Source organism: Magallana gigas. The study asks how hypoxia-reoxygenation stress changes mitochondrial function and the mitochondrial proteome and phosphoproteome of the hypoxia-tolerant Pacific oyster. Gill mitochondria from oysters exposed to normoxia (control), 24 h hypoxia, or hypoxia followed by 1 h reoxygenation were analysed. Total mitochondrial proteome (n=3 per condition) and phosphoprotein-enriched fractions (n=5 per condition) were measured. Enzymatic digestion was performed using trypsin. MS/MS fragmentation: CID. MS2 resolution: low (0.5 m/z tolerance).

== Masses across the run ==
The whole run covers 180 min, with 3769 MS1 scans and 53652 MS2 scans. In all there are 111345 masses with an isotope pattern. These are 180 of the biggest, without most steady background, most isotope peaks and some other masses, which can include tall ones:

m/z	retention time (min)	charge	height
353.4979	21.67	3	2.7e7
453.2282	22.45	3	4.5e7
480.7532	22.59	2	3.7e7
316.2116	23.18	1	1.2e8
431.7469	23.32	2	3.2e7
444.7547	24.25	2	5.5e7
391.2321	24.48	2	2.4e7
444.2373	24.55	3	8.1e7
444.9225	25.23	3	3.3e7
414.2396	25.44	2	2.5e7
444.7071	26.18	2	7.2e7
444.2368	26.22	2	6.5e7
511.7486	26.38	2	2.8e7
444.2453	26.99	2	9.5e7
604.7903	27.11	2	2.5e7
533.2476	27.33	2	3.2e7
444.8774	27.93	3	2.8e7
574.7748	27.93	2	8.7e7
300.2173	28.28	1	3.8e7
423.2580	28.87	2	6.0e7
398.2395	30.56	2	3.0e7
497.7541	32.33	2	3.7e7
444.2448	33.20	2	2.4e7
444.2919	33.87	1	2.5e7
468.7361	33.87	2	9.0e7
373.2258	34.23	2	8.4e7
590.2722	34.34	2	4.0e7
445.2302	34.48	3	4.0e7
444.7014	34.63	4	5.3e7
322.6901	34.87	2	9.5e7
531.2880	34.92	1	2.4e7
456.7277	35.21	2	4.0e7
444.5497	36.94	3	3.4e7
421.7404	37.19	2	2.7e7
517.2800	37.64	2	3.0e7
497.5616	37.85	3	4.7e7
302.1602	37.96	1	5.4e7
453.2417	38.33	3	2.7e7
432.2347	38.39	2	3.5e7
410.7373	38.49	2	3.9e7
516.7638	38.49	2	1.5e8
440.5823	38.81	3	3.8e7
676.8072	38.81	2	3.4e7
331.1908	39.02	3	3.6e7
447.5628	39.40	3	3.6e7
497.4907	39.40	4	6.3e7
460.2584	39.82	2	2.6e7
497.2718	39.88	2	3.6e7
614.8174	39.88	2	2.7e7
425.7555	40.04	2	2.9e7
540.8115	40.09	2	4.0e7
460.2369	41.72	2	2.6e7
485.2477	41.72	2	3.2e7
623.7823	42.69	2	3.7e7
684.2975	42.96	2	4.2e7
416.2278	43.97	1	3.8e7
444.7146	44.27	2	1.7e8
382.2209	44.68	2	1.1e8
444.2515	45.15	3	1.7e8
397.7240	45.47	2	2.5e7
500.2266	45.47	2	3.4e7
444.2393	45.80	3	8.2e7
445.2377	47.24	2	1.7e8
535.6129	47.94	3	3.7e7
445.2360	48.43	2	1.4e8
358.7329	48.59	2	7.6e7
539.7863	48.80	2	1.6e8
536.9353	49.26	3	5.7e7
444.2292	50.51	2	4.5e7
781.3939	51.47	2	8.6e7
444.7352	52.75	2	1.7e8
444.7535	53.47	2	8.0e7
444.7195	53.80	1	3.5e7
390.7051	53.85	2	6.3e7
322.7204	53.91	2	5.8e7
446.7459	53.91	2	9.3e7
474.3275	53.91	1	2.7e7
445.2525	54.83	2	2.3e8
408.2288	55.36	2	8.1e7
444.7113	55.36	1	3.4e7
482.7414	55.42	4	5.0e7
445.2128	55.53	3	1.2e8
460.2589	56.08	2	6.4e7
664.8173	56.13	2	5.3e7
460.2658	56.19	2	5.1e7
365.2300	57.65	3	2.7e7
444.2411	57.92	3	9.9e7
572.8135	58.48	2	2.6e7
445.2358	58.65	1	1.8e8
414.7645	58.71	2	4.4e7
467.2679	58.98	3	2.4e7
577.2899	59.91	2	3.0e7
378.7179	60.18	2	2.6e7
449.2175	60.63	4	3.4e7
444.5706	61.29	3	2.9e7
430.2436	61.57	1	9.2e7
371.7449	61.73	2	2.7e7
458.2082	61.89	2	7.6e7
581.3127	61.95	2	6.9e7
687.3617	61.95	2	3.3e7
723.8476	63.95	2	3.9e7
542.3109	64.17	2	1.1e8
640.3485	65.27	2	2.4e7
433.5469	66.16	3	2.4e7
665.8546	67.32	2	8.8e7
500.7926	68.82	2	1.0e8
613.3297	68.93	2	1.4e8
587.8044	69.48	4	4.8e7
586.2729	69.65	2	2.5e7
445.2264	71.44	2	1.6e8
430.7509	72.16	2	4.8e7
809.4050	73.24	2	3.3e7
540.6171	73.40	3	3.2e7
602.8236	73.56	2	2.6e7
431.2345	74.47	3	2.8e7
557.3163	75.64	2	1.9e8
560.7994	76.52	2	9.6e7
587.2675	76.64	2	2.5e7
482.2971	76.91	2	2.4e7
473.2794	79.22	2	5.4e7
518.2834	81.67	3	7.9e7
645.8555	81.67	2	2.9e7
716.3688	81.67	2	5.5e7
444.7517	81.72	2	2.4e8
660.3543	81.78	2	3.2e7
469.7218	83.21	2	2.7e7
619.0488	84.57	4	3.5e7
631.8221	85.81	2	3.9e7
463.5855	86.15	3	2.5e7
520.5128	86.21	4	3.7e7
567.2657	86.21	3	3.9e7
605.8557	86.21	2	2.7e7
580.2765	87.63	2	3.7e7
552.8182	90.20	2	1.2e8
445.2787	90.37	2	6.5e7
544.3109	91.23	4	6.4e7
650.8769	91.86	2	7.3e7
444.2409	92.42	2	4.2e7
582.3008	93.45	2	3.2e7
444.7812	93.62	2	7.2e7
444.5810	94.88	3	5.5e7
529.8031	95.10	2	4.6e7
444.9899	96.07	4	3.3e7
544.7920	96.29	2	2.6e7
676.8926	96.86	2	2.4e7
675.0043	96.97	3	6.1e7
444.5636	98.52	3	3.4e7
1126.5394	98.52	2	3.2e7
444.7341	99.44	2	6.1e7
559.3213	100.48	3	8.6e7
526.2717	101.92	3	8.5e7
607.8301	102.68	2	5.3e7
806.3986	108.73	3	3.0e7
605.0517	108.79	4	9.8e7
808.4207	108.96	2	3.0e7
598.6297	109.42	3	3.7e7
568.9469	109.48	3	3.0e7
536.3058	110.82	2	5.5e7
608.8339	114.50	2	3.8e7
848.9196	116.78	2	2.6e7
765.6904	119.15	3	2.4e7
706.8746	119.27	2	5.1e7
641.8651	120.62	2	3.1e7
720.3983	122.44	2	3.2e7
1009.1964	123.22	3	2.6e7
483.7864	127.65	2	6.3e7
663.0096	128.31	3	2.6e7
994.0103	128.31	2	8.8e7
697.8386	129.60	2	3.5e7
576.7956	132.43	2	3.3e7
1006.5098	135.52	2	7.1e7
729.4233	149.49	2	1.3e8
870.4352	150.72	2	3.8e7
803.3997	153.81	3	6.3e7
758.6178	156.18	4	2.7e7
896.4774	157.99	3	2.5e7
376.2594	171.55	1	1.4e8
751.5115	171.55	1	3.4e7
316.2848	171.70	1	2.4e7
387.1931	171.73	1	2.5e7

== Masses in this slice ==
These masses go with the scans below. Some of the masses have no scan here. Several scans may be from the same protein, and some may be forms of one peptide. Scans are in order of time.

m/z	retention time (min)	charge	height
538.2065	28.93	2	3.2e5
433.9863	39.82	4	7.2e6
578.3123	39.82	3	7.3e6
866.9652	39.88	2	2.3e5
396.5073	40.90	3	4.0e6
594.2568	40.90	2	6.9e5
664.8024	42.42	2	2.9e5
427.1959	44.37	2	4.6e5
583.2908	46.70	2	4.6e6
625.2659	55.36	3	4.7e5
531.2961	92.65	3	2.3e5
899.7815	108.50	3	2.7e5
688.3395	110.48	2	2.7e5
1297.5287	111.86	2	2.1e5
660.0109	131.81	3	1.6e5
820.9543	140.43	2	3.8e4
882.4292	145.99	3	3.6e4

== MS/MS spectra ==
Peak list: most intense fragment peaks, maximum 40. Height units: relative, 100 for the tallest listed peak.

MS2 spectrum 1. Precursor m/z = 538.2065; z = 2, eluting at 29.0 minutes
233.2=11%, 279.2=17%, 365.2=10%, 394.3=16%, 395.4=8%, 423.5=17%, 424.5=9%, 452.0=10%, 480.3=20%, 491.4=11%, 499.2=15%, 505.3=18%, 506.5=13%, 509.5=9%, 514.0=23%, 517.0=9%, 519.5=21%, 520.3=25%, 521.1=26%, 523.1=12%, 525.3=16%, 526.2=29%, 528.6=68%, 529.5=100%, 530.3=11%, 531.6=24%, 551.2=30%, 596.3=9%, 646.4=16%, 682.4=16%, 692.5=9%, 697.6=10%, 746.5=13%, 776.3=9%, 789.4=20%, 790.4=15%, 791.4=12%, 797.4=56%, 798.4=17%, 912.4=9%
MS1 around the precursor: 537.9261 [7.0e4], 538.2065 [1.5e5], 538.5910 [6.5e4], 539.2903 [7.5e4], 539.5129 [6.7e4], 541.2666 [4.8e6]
Candidate: YDDMADAM[Oxidation]K (confidence 99%)
From: 14-3-3 protein zeta (CGI_10014966, K1P9N7, Magallana gigas)
Ion assignments: {"y3": 365.2, "y4": 480.3, "y5": 551.2, "y6": 682.4, "y7": 797.4, "y8": 912.4, "b2": 279.2, "b3": 394.3, "b4": 525.3, "b5": 596.3, "precursor-H2O(2+)": 529.5, "y7+i": 798.4}

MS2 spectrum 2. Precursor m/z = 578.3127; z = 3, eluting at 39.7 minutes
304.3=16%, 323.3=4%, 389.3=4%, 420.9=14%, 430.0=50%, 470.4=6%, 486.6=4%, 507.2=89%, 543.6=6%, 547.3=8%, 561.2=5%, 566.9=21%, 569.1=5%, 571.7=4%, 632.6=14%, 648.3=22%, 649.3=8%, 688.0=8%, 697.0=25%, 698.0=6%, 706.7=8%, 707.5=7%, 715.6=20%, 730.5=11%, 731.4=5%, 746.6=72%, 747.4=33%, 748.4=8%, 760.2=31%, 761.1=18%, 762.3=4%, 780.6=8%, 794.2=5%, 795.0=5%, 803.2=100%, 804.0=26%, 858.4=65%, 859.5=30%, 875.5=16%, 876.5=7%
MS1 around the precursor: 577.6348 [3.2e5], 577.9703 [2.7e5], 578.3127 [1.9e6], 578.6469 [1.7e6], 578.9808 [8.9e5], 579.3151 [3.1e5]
Candidate: KLVENYKPLTNEER (confidence 99%)
From: 14-3-3 protein zeta (CGI_10014966, K1P9N7, Magallana gigas)
Ion assignments: {"y2": 304.3, "y4": 547.3, "y5": 648.3, "y7": 858.4, "y7(2+)": 430.0, "y10(2+)": 632.6, "y11(2+)": 697.0, "y12(2+)": 746.6, "y13(2+)": 803.2, "b4": 470.4, "b7": 875.5, "b9(2+)": 543.6, "b12(2+)": 715.6, "y7-H2O(2+)": 420.9, "y11-H2O(2+)": 688.0, "b3-H2O": 323.3, "b6-NH3": 730.5, "y5+i": 649.3, "b6-NH3+i": 731.4, "y7+i": 859.5, "b7+i": 876.5}

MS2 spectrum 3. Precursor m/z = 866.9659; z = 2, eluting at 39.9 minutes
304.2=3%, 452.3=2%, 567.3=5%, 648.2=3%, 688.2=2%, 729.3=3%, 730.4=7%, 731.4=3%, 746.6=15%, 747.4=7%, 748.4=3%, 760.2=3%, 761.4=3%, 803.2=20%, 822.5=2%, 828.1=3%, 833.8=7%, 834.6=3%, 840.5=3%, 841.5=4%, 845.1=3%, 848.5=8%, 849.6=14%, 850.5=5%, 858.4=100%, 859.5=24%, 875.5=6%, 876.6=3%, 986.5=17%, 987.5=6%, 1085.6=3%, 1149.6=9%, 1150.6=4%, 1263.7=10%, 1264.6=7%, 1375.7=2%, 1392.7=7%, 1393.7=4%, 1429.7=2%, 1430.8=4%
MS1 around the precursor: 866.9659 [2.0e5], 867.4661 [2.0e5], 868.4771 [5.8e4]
Same neutral mass as scan 2, at another charge and at about the same time. Recurring here: scan 2's b7, y2, y5, y7, y12(2+) and y13(2+).
Candidate: KLVENYKPLTNEER (confidence 99%)
From: 14-3-3 protein zeta (CGI_10014966, K1P9N7, Magallana gigas)
Ion assignments: {"y2": 304.2, "y5": 648.2, "y6": 761.4, "y7": 858.4, "y8": 986.5, "y9": 1149.6, "y10": 1263.7, "y11": 1392.7, "y12(2+)": 746.6, "y13(2+)": 803.2, "b6": 747.4, "b7": 875.5, "b9": 1085.6, "b12": 1429.7, "y7-H2O": 840.5, "y7-NH3": 841.5, "y11-NH3": 1375.7, "b4-H2O": 452.3, "b5-NH3": 567.3, "b6-H2O": 729.3, "b6-NH3": 730.4, "b6-NH3+i": 731.4, "b6+i": 748.4, "y7+i": 859.5, "b7+i": 876.6, "y8+i": 987.5, "y9+i": 1150.6, "y10+i": 1264.6, "y11+i": 1393.7}

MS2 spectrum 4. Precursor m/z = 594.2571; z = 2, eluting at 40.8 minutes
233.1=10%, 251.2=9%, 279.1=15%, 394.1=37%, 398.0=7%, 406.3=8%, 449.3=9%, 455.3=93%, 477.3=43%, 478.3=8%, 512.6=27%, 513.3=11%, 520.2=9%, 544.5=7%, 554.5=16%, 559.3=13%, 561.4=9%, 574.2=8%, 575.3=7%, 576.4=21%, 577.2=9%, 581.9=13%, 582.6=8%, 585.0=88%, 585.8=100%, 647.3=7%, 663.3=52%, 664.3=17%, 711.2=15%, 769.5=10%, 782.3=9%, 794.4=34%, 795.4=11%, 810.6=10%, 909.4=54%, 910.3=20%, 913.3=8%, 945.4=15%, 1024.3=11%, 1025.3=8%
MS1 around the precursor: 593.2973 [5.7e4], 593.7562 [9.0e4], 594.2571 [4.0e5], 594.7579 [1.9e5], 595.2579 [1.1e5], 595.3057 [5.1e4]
Relative to scan 1, this peptide measures about 112.10 Da heavier. The peaks in common include scan 1's b2 and b3. Shifted by that mass: that scan's y3 to 477.3 (y4 here), y5 to 663.3 (y6 here), y6 to 794.4 (y7 here), y7 to 909.4 (y8 here).
Candidate: YDDMADAMKK (confidence 99%)
From: 14-3-3 protein zeta (CGI_10014966, K1P9N7, Magallana gigas)
Ion assignments: {"y3": 406.3, "y4": 477.3, "y6": 663.3, "y7": 794.4, "y7(2+)": 398.0, "y8": 909.4, "y8(2+)": 455.3, "b2": 279.1, "b3": 394.1, "b6": 711.2, "b7": 782.3, "b8": 913.3, "y5-H2O": 574.2, "a2": 251.2, "y9 or b9-NH3": 1024.3, "precursor-H2O(2+)": 585.0, "y4+i": 478.3, "y6+i": 664.3, "y7+i": 795.4, "y8+i": 910.3}

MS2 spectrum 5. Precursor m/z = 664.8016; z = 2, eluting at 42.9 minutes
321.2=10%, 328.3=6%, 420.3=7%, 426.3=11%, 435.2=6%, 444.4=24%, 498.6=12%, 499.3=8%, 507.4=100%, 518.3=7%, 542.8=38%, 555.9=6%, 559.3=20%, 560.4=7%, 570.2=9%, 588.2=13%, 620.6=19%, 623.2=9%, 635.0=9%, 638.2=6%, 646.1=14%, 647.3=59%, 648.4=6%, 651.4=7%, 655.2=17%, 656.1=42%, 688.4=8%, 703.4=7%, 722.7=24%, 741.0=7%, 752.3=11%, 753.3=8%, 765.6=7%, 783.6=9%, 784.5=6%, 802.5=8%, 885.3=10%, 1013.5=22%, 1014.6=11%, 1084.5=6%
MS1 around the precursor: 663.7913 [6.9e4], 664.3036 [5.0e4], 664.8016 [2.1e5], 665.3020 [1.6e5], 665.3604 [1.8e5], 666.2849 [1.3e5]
Candidate: EDAPNNEDPLSK (confidence 99%)
From: EF-hand domain-containing protein (A0A8W8LHR0, Magallana gigas)
Ion assignments: {"y4": 444.4, "y5": 559.3, "y6": 688.4, "y7": 802.5, "y9": 1013.5, "y9(2+)": 507.4, "y10": 1084.5, "y10(2+)": 542.8, "b8": 885.3, "y4-H2O": 426.3, "b6-H2O": 623.2, "b7-H2O": 752.3, "a5": 499.3, "precursor-H2O(2+)": 656.1, "y5+i": 560.4, "y9+i": 1014.6}

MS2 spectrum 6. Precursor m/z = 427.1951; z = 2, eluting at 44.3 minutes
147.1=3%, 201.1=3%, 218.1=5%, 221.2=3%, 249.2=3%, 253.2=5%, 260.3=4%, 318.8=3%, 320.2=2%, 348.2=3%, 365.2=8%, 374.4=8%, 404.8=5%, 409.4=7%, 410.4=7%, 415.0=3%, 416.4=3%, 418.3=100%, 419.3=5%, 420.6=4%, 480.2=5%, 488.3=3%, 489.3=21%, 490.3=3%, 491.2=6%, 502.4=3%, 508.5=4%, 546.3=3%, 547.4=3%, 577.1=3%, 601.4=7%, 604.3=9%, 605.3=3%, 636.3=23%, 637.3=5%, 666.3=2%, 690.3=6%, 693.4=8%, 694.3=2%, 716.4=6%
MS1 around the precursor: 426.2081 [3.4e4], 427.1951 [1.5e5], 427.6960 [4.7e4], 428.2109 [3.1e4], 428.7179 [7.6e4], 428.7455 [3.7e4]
Candidate: C[Carbamidomethyl]GFDNLK (confidence 95%)
From: Sulfotransferase domain-containing protein (A0A8W8IL35, Magallana gigas)
Ion assignments: {"y1": 147.1, "y2": 260.3, "y3": 374.4, "y4": 489.3, "y5": 636.3, "y6": 693.4, "b2": 218.1, "b3": 365.2, "b4": 480.2, "b5-NH3": 577.1, "b6-NH3": 690.3, "precursor-H2O(2+)": 418.3, "y4+i": 490.3, "y5+i": 637.3, "y6+i": 694.3}

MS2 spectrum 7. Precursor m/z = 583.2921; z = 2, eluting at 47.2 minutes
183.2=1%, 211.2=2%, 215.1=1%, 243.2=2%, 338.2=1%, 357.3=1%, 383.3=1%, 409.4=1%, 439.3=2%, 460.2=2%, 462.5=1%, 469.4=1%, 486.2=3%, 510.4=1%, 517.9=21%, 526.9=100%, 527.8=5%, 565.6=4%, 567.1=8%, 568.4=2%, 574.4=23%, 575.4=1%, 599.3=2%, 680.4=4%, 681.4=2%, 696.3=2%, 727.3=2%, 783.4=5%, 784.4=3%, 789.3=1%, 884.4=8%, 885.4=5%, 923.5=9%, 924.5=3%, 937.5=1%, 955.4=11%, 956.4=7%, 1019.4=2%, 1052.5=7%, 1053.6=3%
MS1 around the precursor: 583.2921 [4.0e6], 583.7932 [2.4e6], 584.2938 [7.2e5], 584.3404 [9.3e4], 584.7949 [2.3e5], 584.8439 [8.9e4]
Candidate: not identified

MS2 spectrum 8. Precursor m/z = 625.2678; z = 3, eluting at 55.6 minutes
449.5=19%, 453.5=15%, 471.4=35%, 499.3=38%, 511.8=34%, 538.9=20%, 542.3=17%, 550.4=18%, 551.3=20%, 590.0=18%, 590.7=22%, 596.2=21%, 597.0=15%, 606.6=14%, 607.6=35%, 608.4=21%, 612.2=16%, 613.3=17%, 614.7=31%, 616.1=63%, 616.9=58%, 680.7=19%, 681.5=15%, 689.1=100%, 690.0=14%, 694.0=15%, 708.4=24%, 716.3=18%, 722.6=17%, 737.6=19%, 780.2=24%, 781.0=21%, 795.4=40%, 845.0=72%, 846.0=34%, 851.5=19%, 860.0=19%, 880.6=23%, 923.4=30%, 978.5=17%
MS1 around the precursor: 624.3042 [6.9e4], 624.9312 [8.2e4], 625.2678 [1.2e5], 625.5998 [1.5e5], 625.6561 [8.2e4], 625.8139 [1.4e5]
Candidate: LAEQ[Deamidated]AERYDDMADAM[Oxidation]K (confidence 45%) / LAEQAERYDDMADAM[Oxidation]K as its M+1 isotope (confidence 25%) / LAEQ[Deamidated]AERYDDM[Oxidation]ADAMK (confidence 20%)
From: 14-3-3 protein zeta (CGI_10014966, K1P9N7, Magallana gigas)
Ion assignments (best match): {"y5": 551.3, "y10(2+)": 616.1, "y11(2+)": 680.7, "y12(2+)": 716.3, "y13(2+)": 781.0, "y7-NH3": 780.2}

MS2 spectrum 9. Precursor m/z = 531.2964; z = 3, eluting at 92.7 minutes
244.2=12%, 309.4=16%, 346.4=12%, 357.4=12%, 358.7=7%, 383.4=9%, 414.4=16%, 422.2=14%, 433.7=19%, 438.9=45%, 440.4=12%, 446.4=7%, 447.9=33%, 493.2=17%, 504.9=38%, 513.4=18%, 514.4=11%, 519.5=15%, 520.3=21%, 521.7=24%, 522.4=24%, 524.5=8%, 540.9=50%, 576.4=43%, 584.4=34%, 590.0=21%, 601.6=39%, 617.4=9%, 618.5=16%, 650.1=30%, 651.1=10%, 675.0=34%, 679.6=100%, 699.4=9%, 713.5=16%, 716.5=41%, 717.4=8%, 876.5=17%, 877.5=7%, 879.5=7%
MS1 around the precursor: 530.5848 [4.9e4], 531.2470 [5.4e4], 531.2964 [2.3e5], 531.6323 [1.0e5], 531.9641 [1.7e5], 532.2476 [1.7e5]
Candidate: KLDYPVYEGIGLPK (confidence 99%)
From: Sulfotransferase domain-containing protein (A0A8W8IL35, Magallana gigas)
Ion assignments: {"y2": 244.2, "y4": 414.4, "y6": 584.4, "y7": 713.5, "y8": 876.5, "y8(2+)": 438.9, "b4": 520.3, "b5": 617.4, "b5(2+)": 309.4, "b6": 716.5, "b6(2+)": 358.7, "b7": 879.5, "b7(2+)": 440.4, "b8(2+)": 504.9, "b10(2+)": 590.0, "b12(2+)": 675.0, "b6-NH3": 699.4, "b9-H2O(2+)": 524.5, "y11(2+) or b11(2+)": 618.5, "b6+i": 717.4, "y8+i": 877.5}

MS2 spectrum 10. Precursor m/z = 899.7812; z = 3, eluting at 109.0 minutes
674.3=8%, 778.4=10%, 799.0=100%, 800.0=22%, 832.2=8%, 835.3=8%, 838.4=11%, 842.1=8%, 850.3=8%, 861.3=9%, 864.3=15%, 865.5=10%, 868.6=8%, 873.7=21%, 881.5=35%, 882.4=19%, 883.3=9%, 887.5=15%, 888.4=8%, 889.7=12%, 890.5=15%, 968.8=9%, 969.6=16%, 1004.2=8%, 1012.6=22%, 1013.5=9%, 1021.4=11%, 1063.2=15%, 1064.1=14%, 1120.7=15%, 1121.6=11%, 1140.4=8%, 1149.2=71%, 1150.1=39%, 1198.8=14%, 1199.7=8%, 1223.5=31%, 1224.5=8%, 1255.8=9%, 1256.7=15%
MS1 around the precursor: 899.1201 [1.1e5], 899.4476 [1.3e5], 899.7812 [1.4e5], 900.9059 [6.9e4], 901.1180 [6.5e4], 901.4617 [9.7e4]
Candidate: MKGDYFRYLAEVSDGEQYQAVVK as its M+1 isotope (confidence 35%) / another sequence or form (confidence 65%)
From: 14-3-3 protein zeta (CGI_10014966, K1P9N7, Magallana gigas), if the peptide is right
Ion assignments: {"y7": 835.3, "y9": 1021.4, "y11": 1223.5, "b14(2+)": 838.4, "y11+i": 1224.5}

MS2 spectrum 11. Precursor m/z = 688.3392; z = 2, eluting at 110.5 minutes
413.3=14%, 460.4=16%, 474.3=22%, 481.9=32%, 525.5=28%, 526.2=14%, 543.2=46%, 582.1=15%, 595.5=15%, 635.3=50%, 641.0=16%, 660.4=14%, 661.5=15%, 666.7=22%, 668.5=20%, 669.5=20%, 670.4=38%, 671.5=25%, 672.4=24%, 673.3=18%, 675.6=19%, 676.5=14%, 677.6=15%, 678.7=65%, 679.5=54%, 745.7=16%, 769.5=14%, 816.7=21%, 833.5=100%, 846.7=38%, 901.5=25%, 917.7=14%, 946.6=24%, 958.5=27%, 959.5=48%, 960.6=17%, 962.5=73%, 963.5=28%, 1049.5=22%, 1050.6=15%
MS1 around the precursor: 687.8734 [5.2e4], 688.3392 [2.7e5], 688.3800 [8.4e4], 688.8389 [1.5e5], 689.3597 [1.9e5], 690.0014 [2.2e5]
Candidate: DADQLFPEIAEK (confidence 90%)
From: Sulfotransferase domain-containing protein (A0A8W8IL35, Magallana gigas)
Ion assignments: {"y4": 460.4, "y7": 833.5, "y8": 946.6, "y10(2+)": 595.5, "b5": 543.2, "b4-NH3": 413.3, "b5-NH3": 526.2, "b7-H2O": 769.5}

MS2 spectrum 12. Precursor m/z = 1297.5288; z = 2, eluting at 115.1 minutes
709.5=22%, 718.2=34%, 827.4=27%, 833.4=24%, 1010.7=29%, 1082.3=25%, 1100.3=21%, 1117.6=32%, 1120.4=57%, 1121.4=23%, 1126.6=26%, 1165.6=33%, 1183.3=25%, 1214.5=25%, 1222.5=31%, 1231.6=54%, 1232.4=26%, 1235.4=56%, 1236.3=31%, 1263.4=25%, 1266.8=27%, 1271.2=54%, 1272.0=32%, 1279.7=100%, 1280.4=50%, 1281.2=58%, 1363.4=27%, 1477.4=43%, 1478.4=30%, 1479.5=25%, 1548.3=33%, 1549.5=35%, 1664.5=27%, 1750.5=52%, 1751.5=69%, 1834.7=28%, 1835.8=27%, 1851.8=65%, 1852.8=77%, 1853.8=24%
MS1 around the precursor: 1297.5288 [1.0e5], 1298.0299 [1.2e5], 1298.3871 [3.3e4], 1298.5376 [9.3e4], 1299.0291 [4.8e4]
Candidate: DNLTLWTSDANQDGDDDREGENN (confidence 99%)
From: 14-3-3 protein zeta (CGI_10014966, K1P9N7, Magallana gigas)
Ion assignments: {"y6": 718.2, "y7": 833.4, "y10": 1120.4, "y11": 1235.4, "y12": 1363.4, "y13": 1477.4, "y14": 1548.3, "y16": 1750.5, "y17": 1851.8, "y20(2+)": 1126.6, "y21(2+)": 1183.3, "b10": 1117.6, "b11": 1231.6, "y17-NH3": 1834.7, "b7-NH3": 827.4, "b10-NH3": 1100.3, "b11-NH3": 1214.5, "y10+i": 1121.4, "b11+i": 1232.4, "y11+i": 1236.3, "y13+i": 1478.4, "y16+i": 1751.5, "y17-NH3+i": 1835.8, "y17+i": 1852.8}

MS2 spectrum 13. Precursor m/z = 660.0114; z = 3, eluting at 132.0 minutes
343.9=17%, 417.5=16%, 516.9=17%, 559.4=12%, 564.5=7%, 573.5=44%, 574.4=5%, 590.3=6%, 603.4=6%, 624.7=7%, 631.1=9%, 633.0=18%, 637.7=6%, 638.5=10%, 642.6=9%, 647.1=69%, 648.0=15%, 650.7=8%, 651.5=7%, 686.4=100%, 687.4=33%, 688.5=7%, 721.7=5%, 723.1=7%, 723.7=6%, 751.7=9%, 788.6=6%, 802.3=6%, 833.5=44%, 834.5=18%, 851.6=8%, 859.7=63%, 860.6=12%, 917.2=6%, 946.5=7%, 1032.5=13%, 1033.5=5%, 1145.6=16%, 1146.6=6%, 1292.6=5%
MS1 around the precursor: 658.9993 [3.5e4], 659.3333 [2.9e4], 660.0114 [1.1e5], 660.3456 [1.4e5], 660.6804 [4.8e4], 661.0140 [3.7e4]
Against scan 11, this peptide measures about 602.35 Da heavier. Recurring here: that scan's y7 and y8. Shifted by that mass: scan 11's b5 to 1145.6 (b10 here).
Candidate: FLDVKDADQLFPEIAEK (confidence 99%)
From: Sulfotransferase domain-containing protein (A0A8W8IL35, Magallana gigas)
Ion assignments: {"y6": 686.4, "y6(2+)": 343.9, "y7": 833.5, "y7(2+)": 417.5, "y8": 946.5, "y11(2+)": 631.1, "y14(2+)": 802.3, "y15(2+)": 859.7, "b5": 603.4, "b9": 1032.5, "b9(2+)": 516.9, "b10": 1145.6, "b11": 1292.6, "b11(2+)": 647.1, "b10-H2O(2+)": 564.5, "b11-H2O(2+)": 637.7, "b10(2+) or y15(3+)": 573.5, "y6+i": 687.4, "y7+i": 834.5, "b9+i": 1033.5, "b10+i": 1146.6}

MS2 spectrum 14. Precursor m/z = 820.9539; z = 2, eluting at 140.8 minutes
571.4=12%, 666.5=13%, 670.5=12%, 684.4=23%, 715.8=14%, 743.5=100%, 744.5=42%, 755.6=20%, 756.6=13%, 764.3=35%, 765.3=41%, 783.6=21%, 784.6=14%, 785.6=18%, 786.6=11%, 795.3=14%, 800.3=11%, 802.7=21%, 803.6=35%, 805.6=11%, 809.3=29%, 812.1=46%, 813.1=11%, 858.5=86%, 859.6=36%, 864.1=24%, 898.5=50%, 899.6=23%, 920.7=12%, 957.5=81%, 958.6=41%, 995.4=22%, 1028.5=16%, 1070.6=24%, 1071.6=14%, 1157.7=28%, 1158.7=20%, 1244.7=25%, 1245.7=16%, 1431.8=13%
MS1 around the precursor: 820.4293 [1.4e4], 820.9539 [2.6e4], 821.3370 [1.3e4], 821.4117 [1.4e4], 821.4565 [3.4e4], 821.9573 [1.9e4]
Candidate: LPWSSLVDPVTSLAR (confidence 99%)
From: Gamma-glutamyltranspeptidase 1 (A0A8W8LF55, Magallana gigas)
Ion assignments: {"y7": 743.5, "y8": 858.5, "y9": 957.5, "y10": 1070.6, "y11": 1157.7, "y12": 1244.7, "y13(2+)": 715.8, "y14(2+)": 764.3, "b5": 571.4, "b6": 684.4, "b7": 783.6, "b8": 898.5, "b9": 995.4, "b6-H2O": 666.5, "precursor-H2O(2+)": 812.1, "y7+i": 744.5, "y8+i": 859.6, "b8+i": 899.6, "y9+i": 958.6, "y10+i": 1071.6, "y11+i": 1158.7, "y12+i": 1245.7}

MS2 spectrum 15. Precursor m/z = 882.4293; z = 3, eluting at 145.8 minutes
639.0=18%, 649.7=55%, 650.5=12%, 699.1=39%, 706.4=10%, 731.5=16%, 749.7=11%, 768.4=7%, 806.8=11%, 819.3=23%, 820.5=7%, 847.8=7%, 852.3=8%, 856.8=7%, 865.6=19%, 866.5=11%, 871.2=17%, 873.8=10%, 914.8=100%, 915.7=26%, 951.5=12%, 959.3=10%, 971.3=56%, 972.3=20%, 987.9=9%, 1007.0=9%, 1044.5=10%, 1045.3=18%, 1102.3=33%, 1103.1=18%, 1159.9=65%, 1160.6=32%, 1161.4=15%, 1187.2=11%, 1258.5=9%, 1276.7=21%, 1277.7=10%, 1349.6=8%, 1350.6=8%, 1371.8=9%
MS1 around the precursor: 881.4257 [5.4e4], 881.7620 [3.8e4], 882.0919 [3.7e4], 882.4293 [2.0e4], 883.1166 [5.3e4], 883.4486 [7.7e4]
Candidate: unidentified

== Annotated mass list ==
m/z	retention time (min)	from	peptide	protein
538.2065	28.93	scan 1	YDDMADAM[Oxidation]K	14-3-3 protein zeta (K1P9N7)
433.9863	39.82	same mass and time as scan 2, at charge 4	KLVENYKPLTNEER	14-3-3 protein zeta (K1P9N7)
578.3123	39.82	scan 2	KLVENYKPLTNEER	14-3-3 protein zeta (K1P9N7)
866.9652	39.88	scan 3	KLVENYKPLTNEER	14-3-3 protein zeta (K1P9N7)
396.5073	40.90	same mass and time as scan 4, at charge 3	YDDMADAMKK	14-3-3 protein zeta (K1P9N7)
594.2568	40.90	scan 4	YDDMADAMKK	14-3-3 protein zeta (K1P9N7)
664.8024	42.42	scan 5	EDAPNNEDPLSK	EF-hand domain-containing protein (A0A8W8LHR0)
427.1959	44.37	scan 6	C[Carbamidomethyl]GFDNLK	Sulfotransferase domain-containing protein (A0A8W8IL35)
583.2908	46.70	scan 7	unlabelled	-
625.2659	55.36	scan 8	LAEQ[Deamidated]AERYDDMADAM[Oxidation]K (modification uncertain)	14-3-3 protein zeta (K1P9N7)
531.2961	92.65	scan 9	KLDYPVYEGIGLPK	Sulfotransferase domain-containing protein (A0A8W8IL35)
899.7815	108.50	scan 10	MKGDYFRYLAEVSDGEQYQAVVK as its M+1 isotope (only a guess)	14-3-3 protein zeta (K1P9N7), if the peptide is right
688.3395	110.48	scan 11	DADQLFPEIAEK	Sulfotransferase domain-containing protein (A0A8W8IL35)
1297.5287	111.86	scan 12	DNLTLWTSDANQDGDDDREGENN	14-3-3 protein zeta (K1P9N7)
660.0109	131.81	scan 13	FLDVKDADQLFPEIAEK	Sulfotransferase domain-containing protein (A0A8W8IL35)
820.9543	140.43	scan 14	LPWSSLVDPVTSLAR	Gamma-glutamyltranspeptidase 1 (A0A8W8LF55)
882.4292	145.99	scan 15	unlabelled	-

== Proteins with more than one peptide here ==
- Scans 1, 2, 3, 4, 8 and 12: 5 peptides of 14-3-3 protein zeta (CGI_10014966, K1P9N7, Magallana gigas). These scans cover residues 14-43 and 282-304 of its 304 residues. Scan 10 may belong here too.
- Scans 6, 9, 11 and 13: 4 peptides of Sulfotransferase domain-containing protein (A0A8W8IL35, Magallana gigas). These scans cover residues 8-21 and 206-229 of its 295 residues.